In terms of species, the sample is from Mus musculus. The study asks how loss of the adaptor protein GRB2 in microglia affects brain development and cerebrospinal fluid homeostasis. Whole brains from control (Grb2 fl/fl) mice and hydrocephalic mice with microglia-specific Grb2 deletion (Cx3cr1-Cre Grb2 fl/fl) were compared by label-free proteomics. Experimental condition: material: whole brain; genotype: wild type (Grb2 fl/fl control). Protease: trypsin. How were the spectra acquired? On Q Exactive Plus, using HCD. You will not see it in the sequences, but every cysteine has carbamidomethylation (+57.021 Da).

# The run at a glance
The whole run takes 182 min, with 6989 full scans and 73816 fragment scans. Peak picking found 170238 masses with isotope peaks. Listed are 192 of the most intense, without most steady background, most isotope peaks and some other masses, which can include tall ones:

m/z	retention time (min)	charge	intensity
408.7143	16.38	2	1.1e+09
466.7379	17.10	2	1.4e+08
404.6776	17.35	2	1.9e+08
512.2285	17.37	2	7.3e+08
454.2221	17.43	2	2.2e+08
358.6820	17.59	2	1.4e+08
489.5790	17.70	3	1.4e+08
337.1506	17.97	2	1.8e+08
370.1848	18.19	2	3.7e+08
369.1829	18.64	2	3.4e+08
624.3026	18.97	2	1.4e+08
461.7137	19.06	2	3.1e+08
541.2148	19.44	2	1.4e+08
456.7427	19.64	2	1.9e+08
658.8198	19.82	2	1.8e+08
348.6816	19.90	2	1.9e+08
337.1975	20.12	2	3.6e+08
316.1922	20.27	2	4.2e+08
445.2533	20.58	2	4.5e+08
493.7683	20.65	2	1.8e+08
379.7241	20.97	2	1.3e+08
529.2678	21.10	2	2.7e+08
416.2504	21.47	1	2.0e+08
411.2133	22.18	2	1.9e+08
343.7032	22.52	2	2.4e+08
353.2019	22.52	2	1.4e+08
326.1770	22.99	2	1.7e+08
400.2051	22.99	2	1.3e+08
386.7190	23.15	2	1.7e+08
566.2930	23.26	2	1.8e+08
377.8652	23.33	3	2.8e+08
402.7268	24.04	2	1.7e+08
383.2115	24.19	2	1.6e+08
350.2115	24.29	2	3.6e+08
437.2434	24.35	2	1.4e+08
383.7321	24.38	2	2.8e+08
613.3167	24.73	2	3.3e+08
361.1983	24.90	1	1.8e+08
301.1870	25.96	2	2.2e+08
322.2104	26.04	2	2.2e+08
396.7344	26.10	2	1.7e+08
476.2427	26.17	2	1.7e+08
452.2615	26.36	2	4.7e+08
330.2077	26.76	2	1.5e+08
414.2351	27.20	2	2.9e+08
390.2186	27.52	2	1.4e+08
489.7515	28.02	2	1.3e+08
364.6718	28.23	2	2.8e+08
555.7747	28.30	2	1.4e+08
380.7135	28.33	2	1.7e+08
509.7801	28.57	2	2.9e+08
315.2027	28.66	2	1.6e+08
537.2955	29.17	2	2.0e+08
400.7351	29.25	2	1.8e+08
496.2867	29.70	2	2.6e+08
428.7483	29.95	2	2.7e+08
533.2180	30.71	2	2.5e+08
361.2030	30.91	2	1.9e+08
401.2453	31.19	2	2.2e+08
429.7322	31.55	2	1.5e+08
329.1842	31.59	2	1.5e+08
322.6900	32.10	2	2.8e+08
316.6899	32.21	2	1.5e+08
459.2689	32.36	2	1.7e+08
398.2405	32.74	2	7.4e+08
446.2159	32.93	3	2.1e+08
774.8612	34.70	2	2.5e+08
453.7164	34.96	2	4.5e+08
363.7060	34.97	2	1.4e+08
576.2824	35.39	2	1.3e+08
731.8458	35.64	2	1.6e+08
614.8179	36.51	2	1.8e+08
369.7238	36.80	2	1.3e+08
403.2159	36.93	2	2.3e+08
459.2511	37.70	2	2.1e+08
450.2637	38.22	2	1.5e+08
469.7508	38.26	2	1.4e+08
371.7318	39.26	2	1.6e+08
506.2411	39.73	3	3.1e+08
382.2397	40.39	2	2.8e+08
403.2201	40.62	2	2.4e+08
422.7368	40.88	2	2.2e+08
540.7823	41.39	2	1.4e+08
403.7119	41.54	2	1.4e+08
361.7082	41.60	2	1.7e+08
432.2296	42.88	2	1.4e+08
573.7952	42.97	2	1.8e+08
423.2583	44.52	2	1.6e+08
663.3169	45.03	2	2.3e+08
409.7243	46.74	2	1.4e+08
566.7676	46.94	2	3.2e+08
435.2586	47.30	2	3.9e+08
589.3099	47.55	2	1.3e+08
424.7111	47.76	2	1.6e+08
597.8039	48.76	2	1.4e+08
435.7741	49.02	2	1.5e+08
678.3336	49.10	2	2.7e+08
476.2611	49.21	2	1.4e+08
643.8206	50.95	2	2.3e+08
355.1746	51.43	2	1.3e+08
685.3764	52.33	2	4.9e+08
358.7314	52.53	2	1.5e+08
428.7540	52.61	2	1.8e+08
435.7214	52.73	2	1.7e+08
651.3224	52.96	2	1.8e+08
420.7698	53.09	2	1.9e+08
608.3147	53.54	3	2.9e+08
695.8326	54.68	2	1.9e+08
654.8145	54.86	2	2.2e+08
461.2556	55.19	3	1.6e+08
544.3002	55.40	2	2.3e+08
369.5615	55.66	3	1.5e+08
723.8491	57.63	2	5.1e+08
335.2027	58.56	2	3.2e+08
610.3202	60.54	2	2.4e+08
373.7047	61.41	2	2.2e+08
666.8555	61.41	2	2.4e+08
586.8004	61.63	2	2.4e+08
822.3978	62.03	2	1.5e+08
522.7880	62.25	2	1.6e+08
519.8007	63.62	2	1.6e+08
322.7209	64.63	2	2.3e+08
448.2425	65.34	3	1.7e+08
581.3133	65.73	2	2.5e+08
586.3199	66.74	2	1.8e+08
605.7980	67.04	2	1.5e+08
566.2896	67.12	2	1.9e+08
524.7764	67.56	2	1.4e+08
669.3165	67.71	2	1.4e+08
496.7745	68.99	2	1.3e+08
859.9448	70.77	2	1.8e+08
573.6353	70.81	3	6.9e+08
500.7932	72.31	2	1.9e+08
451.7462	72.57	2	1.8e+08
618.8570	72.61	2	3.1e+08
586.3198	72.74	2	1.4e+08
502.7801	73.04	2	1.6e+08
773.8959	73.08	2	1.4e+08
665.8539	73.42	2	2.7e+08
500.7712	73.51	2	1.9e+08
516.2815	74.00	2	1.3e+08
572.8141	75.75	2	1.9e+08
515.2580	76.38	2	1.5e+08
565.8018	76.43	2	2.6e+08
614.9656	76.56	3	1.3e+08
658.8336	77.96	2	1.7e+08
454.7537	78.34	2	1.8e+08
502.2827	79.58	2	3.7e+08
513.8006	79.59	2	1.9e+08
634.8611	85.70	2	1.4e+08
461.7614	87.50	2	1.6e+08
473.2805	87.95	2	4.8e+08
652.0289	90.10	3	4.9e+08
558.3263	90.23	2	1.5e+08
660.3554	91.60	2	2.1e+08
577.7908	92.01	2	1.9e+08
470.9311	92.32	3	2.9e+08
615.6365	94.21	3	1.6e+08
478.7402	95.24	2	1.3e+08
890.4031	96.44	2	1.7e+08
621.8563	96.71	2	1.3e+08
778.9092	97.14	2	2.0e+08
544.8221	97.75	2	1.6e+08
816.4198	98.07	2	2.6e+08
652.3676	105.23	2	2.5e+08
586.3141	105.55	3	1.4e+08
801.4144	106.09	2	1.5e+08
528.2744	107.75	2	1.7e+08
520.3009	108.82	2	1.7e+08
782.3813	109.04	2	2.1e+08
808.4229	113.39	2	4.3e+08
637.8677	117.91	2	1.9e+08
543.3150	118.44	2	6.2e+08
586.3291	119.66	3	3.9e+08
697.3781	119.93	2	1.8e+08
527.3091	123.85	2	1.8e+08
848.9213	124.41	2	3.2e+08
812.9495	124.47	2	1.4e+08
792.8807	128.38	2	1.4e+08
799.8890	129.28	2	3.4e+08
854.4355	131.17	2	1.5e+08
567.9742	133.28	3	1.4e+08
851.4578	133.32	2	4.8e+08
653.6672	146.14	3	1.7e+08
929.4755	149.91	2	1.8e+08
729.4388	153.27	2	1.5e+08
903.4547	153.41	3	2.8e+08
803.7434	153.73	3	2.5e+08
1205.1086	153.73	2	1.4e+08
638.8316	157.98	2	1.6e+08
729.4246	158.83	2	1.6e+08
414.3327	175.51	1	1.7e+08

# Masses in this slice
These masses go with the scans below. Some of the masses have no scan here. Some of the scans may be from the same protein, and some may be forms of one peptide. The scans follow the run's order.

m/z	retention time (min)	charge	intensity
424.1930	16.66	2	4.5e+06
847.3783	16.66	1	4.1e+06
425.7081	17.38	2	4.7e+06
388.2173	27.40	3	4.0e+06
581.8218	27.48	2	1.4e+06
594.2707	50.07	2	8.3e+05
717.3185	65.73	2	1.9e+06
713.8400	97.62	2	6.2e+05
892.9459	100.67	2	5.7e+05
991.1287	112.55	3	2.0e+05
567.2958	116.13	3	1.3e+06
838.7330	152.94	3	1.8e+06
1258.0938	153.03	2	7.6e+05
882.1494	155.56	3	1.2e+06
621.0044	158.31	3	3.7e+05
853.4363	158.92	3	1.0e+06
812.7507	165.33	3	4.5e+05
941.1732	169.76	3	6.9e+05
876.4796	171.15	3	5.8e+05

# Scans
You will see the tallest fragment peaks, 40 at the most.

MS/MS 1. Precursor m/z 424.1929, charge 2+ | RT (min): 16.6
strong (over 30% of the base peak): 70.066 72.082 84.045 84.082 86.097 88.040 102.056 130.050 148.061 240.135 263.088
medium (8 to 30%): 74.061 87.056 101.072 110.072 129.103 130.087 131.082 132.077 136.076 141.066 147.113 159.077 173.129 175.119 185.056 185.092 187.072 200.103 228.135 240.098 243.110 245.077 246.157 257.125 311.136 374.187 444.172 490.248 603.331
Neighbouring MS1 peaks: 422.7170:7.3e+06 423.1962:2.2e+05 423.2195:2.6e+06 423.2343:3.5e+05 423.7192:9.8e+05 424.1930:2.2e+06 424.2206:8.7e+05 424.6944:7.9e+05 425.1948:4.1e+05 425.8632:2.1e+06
Ions assigned:
y1: 148.061
Imm-V: 72.082
Imm-E-H2O: 84.045
Imm-D: 88.040
Imm-E: 102.056
y2: 263.088
y1-H2O: 130.050
b3-H2O: 240.135
Imm-Q: 101.072
y2-H2O: 245.077
b2: 159.077
a2: 131.082
b2-H2O: 141.066
y4-H2O: 444.172
Imm-T: 74.061
Proposed sequence: GTVQQADE
Estimated confidence: 90%
Source protein: Large ribosomal subunit protein uL6 (Rpl9, P51410)

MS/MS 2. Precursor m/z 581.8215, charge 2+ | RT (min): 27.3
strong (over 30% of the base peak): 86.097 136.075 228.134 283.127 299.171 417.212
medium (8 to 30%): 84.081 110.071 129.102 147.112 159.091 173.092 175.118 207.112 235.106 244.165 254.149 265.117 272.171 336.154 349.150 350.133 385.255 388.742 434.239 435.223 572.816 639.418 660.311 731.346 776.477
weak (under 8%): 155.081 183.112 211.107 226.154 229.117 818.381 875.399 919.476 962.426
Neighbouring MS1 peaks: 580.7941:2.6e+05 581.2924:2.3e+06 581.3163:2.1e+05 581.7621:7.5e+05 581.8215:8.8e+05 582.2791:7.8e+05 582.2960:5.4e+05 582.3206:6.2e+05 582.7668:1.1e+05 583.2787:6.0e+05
Ions assigned:
Imm-L/I: 86.097
y2: 244.165
Imm-H: 110.071
y1-H2O: 129.102
Imm-W: 159.091
Imm-K-NH3: 84.081
y1: 147.112
a2: 173.092
y6: 639.418
y7^2: 388.742
precursor-H2O^2: 572.816
y7: 776.477
y2-H2O: 226.154
b8: 919.476
Proposed sequence: EAWHGKPLPK
Estimated confidence: 90%
Source protein: Transketolase (Tkt, P40142)

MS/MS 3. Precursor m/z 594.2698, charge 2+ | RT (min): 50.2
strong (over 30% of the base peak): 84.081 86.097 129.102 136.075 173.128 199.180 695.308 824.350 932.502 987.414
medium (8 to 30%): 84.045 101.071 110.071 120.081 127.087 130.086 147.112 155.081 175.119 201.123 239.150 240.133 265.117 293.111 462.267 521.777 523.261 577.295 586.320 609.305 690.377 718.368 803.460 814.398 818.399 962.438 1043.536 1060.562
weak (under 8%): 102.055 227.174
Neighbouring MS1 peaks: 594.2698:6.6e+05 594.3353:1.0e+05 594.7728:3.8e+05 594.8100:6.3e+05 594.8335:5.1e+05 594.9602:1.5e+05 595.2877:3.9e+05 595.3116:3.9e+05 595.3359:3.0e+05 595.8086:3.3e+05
Ions assigned:
Imm-L/I: 86.097
a2: 173.128
Imm-Y: 136.075
y6: 695.308
y8: 987.414
y7: 824.350
y1: 175.119
b2: 201.123
y4: 523.261
int. YE-CO: 265.117
Imm-F: 120.081
Imm-E-H2O: 84.045
int. YE: 293.111
Imm-E: 102.055
Proposed sequence: SIYEGDNSFR
Estimated confidence: 99%
Source protein: RWD domain-containing protein 4 (Rwdd4, Q9CPR1)
Looks chimeric with: KQELIDSISR/2 at m/z 594.83, with y4 462.267, y5 577.295, y6 690.377, y7 803.460, y8 932.502, y9 1060.562

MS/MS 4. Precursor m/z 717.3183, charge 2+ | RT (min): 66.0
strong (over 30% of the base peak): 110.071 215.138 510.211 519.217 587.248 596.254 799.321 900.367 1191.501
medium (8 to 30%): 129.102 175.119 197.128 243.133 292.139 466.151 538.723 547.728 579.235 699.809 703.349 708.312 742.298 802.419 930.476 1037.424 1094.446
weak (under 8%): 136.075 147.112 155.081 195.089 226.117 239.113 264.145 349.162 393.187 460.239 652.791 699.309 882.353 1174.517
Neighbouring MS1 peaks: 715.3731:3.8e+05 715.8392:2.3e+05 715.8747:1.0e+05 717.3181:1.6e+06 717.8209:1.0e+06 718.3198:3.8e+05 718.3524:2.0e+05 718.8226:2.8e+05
Ions assigned:
y6: 703.349
precursor-NH3^2: 708.312
y1: 175.119
y7: 802.419
y9: 930.476
Proposed sequence: EEDEGAVAEAAWR as its M+1 isotope
Estimated confidence: 55%
Source protein: Calcium uptake protein 3, mitochondrial (Micu3, Q9CTY5), if the peptide is right

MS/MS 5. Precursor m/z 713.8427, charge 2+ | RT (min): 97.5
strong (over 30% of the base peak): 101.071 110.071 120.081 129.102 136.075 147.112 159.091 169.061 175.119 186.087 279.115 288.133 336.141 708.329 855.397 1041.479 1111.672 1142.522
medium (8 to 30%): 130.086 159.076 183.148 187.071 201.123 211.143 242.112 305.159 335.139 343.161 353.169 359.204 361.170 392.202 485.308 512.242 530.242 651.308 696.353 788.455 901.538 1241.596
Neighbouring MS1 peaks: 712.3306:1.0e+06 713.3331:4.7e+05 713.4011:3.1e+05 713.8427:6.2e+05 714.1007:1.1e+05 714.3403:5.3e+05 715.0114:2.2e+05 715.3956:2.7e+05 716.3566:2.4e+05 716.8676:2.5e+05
Ions assigned:
b2: 186.087
y7: 855.397
y1: 175.119
y6: 708.329
y9: 1142.522
Imm-Q: 101.071
Imm-Y: 136.075
Imm-F: 120.081
y8: 1041.479
Imm-W: 159.091
int. TW: 288.133
b2-NH3: 169.061
y10: 1241.596
y3: 359.204
int. VT: 201.123
y8-H2O^2: 512.242
y5: 651.308
Proposed sequence: GQVTWFGYESPR
Estimated confidence: 99%
Source protein: RUN domain-containing protein 3B (Rundc3b, Q6PDC0)

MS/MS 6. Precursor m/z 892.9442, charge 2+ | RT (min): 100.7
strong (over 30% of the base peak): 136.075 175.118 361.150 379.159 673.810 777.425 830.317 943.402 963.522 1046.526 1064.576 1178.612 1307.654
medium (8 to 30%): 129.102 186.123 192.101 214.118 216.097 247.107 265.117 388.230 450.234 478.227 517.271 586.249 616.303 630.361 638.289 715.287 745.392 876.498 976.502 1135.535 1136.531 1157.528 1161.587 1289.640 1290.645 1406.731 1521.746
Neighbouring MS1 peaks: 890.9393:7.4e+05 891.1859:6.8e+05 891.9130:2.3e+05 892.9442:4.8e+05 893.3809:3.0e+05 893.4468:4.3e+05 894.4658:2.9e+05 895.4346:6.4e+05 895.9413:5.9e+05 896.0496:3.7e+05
Ions assigned:
y11: 1307.654
y10: 1178.612
y6: 777.425
Imm-Y: 136.075
y8: 963.522
y9: 1064.576
y1: 175.118
b3: 379.159
b3-H2O: 361.150
int. NV-CO: 186.123
y7: 876.498
y5: 630.361
y11-NH3: 1290.645
a4: 450.234
int. NV: 214.118
y4: 517.271
int. TN: 216.097
y12: 1406.731
y3: 388.230
y11-H2O: 1289.640
b2-H2O: 247.107
y10-NH3: 1161.587
b2: 265.117
b4: 478.227
Proposed sequence: YTNVENTSVFLENVR
Estimated confidence: 99%
Source protein: Calcium uptake protein 3, mitochondrial (Micu3, Q9CTY5)

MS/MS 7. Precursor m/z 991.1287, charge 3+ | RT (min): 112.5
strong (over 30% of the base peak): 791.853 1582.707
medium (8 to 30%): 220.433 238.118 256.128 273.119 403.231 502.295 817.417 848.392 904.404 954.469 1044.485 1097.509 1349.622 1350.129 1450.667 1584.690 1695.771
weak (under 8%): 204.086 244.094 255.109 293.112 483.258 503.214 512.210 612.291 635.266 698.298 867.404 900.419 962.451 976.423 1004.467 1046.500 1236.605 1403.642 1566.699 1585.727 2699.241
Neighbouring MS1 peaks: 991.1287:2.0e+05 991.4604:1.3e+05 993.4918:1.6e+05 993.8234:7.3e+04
Ions assigned:
y13: 1582.707
y13^2: 791.853
y7: 954.469
y14^2: 848.392
y14: 1695.771
y23^2 M+1: 1350.129
b3: 273.119
y6: 817.417
y23^2: 1349.622
int. SAP: 256.128
int. SAP-H2O: 238.118
y4: 502.295
y3: 403.231
y16^2: 962.451
b3-H2O: 255.109
int. PSALN: 483.258
int. EY: 293.112
int. PSALNE: 612.291
int. NE: 244.094
Proposed sequence: NSAPSALNEYEVLPNGCEAHWEVVER as its M+1 isotope
Estimated confidence: 85%
Source protein: TBC1 domain family member 13 (Tbc1d13, Q8R3D1)

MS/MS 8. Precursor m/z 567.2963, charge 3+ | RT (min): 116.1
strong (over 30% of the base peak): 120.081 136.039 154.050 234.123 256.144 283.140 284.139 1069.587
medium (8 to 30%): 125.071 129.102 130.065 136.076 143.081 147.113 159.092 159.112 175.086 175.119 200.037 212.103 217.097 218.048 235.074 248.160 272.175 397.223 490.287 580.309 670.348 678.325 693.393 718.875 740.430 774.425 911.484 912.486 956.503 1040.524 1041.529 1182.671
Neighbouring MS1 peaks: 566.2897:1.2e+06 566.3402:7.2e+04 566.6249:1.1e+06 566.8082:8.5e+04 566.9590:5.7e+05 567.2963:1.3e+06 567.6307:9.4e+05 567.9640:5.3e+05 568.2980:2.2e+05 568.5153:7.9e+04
Ions assigned:
y9: 1069.587
y10: 1182.671
y2: 248.160
y8: 956.503
b2: 235.074
Imm-W: 159.092
y1-H2O: 129.102
y4: 490.287
y6: 740.430
y1: 147.113
Proposed sequence: SM[+15.9949]PWILTDHILETK
Estimated confidence: 99%
Source protein: Cytoplasmic FMR1-interacting protein 2 (Cyfip2, Q5SQX6) (or a close relative)

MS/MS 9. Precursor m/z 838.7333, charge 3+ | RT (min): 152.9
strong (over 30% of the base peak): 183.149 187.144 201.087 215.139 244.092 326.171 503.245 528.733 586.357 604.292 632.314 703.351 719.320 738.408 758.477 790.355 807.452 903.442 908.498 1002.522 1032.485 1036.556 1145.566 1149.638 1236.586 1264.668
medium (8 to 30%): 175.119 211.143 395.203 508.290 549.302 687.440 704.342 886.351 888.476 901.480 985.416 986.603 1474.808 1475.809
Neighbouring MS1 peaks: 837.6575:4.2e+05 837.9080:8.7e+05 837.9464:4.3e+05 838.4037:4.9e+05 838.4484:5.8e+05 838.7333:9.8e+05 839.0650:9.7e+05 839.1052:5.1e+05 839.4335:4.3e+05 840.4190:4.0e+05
Ions assigned:
y5: 503.245
y8: 790.355
y9: 903.442
y10: 1032.485
y7: 719.320
y6: 604.292
b2: 244.092
y11: 1145.566
b8: 886.351
b9: 985.416
Proposed sequence: DQAQEDAQVAAEILEIADTPSGDK
Estimated confidence: 90%
Source protein: Annexin A6 (Anxa6, P14824)

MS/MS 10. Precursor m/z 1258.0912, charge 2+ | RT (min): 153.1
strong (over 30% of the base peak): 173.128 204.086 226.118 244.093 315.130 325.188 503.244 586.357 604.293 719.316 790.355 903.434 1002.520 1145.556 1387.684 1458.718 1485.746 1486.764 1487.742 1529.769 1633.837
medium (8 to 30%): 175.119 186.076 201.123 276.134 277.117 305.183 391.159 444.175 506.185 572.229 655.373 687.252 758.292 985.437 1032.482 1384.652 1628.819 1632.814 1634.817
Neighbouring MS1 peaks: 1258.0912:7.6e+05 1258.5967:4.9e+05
Ions assigned:
y5: 503.244
y8: 790.355
y15: 1529.769
y6: 604.293
b2: 244.093
b3: 315.130
y9: 903.434
y14: 1458.718
y13: 1387.684
y7: 719.316
y11: 1145.556
y10: 1032.482
y16: 1628.819
b5: 572.229
b7: 758.292
b9: 985.437
b6: 687.252
Proposed sequence: DQAQEDAQVAAEILEIADTPSGDK as its M+1 isotope
Estimated confidence: 65%
Could also be: DQAQEDAQ[+0.9840]VAAEILEIADTPSGDK (prob. 25%)
A deamidated peptide is hard to tell from a heavier isotope of the unmodified one.
Source protein: Annexin A6 (Anxa6, P14824)

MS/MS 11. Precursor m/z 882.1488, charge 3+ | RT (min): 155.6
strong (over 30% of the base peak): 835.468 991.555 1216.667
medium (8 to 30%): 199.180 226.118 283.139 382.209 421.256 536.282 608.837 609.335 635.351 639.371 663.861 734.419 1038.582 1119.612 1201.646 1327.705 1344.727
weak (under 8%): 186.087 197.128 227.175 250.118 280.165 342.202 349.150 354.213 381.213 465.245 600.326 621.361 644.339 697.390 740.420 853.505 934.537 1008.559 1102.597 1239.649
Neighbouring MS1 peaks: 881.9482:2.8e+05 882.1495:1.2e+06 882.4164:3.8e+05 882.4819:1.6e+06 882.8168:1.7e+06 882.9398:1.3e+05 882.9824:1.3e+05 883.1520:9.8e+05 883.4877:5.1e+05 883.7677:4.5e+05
Ions assigned:
y11: 1216.667
y7: 835.468
y9: 991.555
y3: 421.256
y11^2 M+1: 609.335
int. QP: 226.118
y11^2: 608.837
y5: 635.351
y6: 734.419
a2: 199.180
y12: 1344.727
b10: 1038.582
b6: 639.371
y12-NH3: 1327.705
b11: 1201.646
y10: 1119.612
int. PQG: 283.139
y12-H2O^2: 663.861
int. PQGV: 382.209
y4: 536.282
b3: 342.202
y8: 934.537
b7: 740.420
int. GQY: 349.150
int. GQ: 186.087
b8: 853.505
b2: 227.175
b6-H2O: 621.361
y11-NH3^2: 600.326
y10-NH3: 1102.597
Proposed sequence: LLDPSITLGQYVQPQGVTVVDFVR
Estimated confidence: 99%
Source protein: Elongation factor Ts, mitochondrial (Tsfm, Q9CZR8)

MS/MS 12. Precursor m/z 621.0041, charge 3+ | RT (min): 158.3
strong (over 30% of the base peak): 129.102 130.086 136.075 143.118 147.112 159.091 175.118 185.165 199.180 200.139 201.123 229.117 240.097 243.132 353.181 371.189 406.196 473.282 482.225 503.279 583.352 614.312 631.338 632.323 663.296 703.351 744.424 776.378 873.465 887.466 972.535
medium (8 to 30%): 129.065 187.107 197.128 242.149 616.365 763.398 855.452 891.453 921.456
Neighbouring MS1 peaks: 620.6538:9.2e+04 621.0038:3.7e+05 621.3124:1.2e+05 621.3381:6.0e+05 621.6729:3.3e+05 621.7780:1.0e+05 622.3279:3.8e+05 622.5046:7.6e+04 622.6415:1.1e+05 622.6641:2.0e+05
Ions assigned:
y7: 873.465
y6: 744.424
Imm-Y: 136.075
y4: 503.279
y8: 972.535
b6: 776.378
b3-H2O: 353.181
int. LE: 243.132
y1-H2O: 129.102
y1: 147.112
b4-H2O: 482.225
y5: 631.338
b5: 663.296
int. VE-CO: 201.123
int. LEY: 406.196
y5-NH3: 614.312
y1-NH3: 130.086
int. VE: 229.117
b2-H2O: 240.097
b3: 371.189
int. QL: 242.149
y7-H2O: 855.452
Proposed sequence: EQLEYIIVELQDQLK
Estimated confidence: 99%
Source protein: RUN domain-containing protein 3B (Rundc3b, Q6PDC0)

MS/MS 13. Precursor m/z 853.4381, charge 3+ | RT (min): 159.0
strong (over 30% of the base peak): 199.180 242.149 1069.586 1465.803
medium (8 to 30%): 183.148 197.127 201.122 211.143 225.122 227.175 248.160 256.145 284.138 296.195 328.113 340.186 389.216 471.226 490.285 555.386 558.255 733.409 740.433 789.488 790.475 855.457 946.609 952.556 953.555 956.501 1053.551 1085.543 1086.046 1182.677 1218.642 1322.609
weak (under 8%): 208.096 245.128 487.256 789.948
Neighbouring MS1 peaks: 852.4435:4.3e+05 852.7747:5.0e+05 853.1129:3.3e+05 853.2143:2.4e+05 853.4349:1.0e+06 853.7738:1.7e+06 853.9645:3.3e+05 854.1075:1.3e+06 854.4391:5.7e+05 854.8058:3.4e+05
Compared with scan 8, this peptide measures about 858.43 Da heavier. Shared peaks include scan 8's y2, y4, y6, y8, y9 and y10.
Ions assigned:
b2: 242.149
y12: 1465.803
y9: 1069.586
int. IL-CO: 199.180
int. PIE: 340.186
b2-NH3: 225.122
int. PI-CO: 183.148
y8: 956.501
y6: 740.433
int. IL: 227.175
int. PI: 211.143
y10: 1182.677
y4: 490.285
b3: 389.216
y2: 248.160
y18^2 M+1: 1086.046
y12^2: 733.409
y7: 855.457
y18-CH4SO^2: 1053.551
int. PW: 284.138
int. PW-CO: 256.145
y18^2: 1085.543
int. FPIE: 487.256
int. FP: 245.128
Proposed sequence: IQFPIEM[+15.9949]SMPWILTDHILETK
Estimated confidence: 55%
Could also be: IQFPIEMSM[+15.9949]PWILTDHILETK (prob. 40%)
Positional isomers that this scan does not fully resolve.
Source protein: Cytoplasmic FMR1-interacting protein 2 (Cyfip2, Q5SQX6) (or a close relative)

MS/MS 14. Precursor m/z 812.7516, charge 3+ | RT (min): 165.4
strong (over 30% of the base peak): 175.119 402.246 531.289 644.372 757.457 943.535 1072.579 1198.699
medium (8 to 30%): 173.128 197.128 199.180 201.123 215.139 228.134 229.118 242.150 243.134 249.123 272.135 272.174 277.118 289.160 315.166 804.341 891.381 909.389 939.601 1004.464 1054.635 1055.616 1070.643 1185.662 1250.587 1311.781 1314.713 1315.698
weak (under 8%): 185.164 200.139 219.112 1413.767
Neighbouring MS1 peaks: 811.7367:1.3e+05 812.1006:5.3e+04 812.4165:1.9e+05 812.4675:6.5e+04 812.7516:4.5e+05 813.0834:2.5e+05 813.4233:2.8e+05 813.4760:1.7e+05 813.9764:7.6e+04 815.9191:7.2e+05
Ions assigned:
y5: 644.372
y4: 531.289
y7: 943.535
y6: 757.457
y3: 402.246
y8: 1072.579
y1: 175.119
b2: 277.118
a2: 249.123
y2: 289.160
int. LT: 215.139
int. EL: 243.134
int. SI: 201.123
y9: 1185.662
y10: 1314.713
b9-H2O: 1004.464
int. DL: 229.118
y2-NH3: 272.135
b8-H2O: 891.381
int. SI-CO: 173.128
int. LT-H2O: 197.128
b11: 1250.587
int. IN: 228.134
b8: 909.389
b7-H2O: 804.341
int. IN-CO: 200.139
y11: 1413.767
Proposed sequence: FESEDLTSIVELEWLLEINR as its M+1 isotope
Estimated confidence: 99%
Source protein: Cytoplasmic FMR1-interacting protein 2 (Cyfip2, Q5SQX6)

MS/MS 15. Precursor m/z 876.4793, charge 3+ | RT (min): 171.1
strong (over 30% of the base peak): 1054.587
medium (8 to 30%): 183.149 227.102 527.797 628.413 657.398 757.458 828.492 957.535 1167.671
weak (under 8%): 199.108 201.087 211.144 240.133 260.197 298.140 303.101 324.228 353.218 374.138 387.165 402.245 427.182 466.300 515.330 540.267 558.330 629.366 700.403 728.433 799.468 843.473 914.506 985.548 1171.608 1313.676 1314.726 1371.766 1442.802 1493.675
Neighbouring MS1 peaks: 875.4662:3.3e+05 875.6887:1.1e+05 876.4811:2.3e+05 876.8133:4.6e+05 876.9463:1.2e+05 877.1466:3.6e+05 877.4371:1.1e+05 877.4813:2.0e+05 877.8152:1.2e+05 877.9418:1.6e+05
Ions assigned:
y9: 1054.587
y7: 828.492
y9^2: 527.797
y6: 757.458
int. PILYAV: 657.398
y8: 957.535
int. PE: 227.102
y10: 1167.671
y5: 628.413
int. PI-CO: 183.149
y4: 515.330
y12: 1371.766
b8: 799.468
int. PE-CO: 199.108
y3: 402.245
b7: 700.403
int. PI: 211.144
b6: 629.366
b5: 466.300
int. PILYA: 558.330
y11: 1314.726
int. PIL: 324.228
b3: 240.133
b4: 353.218
b9: 985.548
int. PEAE: 427.182
y13: 1442.802
int. PEA: 298.140
b13: 1313.676
int. WAE: 387.165
int. AE: 201.087
int. PEAEL: 540.267
Proposed sequence: AAPILYAVWAEAGFLPEAELLNLR
Estimated confidence: 99%
Source protein: Transketolase (Tkt, P40142)

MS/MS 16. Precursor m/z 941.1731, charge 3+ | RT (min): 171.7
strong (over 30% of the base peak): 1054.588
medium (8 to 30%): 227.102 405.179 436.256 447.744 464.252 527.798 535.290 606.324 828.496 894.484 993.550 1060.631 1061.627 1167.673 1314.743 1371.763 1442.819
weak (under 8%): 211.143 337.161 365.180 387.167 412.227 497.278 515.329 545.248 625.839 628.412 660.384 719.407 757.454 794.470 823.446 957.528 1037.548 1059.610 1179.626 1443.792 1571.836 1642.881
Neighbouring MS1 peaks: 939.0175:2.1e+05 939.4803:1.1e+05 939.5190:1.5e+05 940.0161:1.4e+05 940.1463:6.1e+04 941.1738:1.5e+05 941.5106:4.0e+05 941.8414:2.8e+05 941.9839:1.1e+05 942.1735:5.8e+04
Compared with scan 15, the neutral mass is about 194.08 Da heavier. Shared peaks include that scan's y6, y7, y8, y9, y9^2, y10, y11 and y12. Moved by the same mass: scan 15's b5 to 660.384 (b7 here), b6 to 823.446 (b8 here), b7 to 894.484 (b9 here), b8 to 993.550 (b10 here), b9 to 1179.626 (b11 here).
Ions assigned:
y9: 1054.588
b10: 993.550
y12: 1371.763
y10: 1167.673
y9^2: 527.798
b9: 894.484
y7: 828.496
y11: 1314.743
b9^2: 447.744
int. EAGF: 405.179
int. PE: 227.102
b7: 660.384
b8: 823.446
int. WAE: 387.167
y14: 1571.836
b11: 1179.626
int. PI: 211.143
y8: 957.528
y6: 757.454
b10^2: 497.278
b4: 337.161
y15: 1642.881
b8^2: 412.227
y5: 628.412
b12^2: 625.839
y4: 515.329
Proposed sequence: GHAAPILYAVWAEAGFLPEAELLNLR
Estimated confidence: 99%
Source protein: Transketolase (Tkt, P40142)

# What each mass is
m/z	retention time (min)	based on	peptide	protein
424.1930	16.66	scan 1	GTVQQADE	Rpl9
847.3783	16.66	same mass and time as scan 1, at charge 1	GTVQQADE	Rpl9
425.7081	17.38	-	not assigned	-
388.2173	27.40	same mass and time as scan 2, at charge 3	EAWHGKPLPK	Tkt
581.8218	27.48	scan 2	EAWHGKPLPK	Tkt
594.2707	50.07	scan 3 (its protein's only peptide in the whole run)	SIYEGDNSFR	Rwdd4 (rests on one peptide)
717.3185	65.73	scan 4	EEDEGAVAEAAWR as its M+1 isotope (uncertain)	Micu3, if the peptide is right
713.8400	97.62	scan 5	GQVTWFGYESPR	Rundc3b
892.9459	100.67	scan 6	YTNVENTSVFLENVR	Micu3
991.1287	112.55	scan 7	NSAPSALNEYEVLPNGCEAHWEVVER as its M+1 isotope	Tbc1d13
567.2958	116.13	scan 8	SM[+15.9949]PWILTDHILETK	Cyfip2 (or a close relative)
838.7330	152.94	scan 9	DQAQEDAQVAAEILEIADTPSGDK	Anxa6
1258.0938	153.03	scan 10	DQAQEDAQVAAEILEIADTPSGDK as its M+1 isotope (uncertain)	Anxa6
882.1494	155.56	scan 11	LLDPSITLGQYVQPQGVTVVDFVR	Tsfm
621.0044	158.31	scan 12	EQLEYIIVELQDQLK	Rundc3b
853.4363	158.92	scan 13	IQFPIEM[+15.9949]SMPWILTDHILETK (site uncertain)	Cyfip2 (or a close relative)
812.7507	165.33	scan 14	FESEDLTSIVELEWLLEINR as its M+1 isotope	Cyfip2
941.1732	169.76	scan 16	GHAAPILYAVWAEAGFLPEAELLNLR	Tkt
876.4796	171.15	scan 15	AAPILYAVWAEAGFLPEAELLNLR	Tkt

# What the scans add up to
- Scans 2, 15 and 16: 3 peptides of Transketolase (Tkt, P40142). These scans cover residues 76-101 and 255-264 of its 623 residues.
- Scans 5 and 12: 2 peptides of RUN domain-containing protein 3B (Rundc3b, Q6PDC0). These scans cover residues 81-92 and 307-321 of its 408 residues.
- Scans 8, 13 and 14: 3 peptides of Cytoplasmic FMR1-interacting protein 2 (Cyfip2, Q5SQX6). These scans cover residues 635-655 and 786-805 of its 1253 residues. 2 of the peptides could also come from a close relative.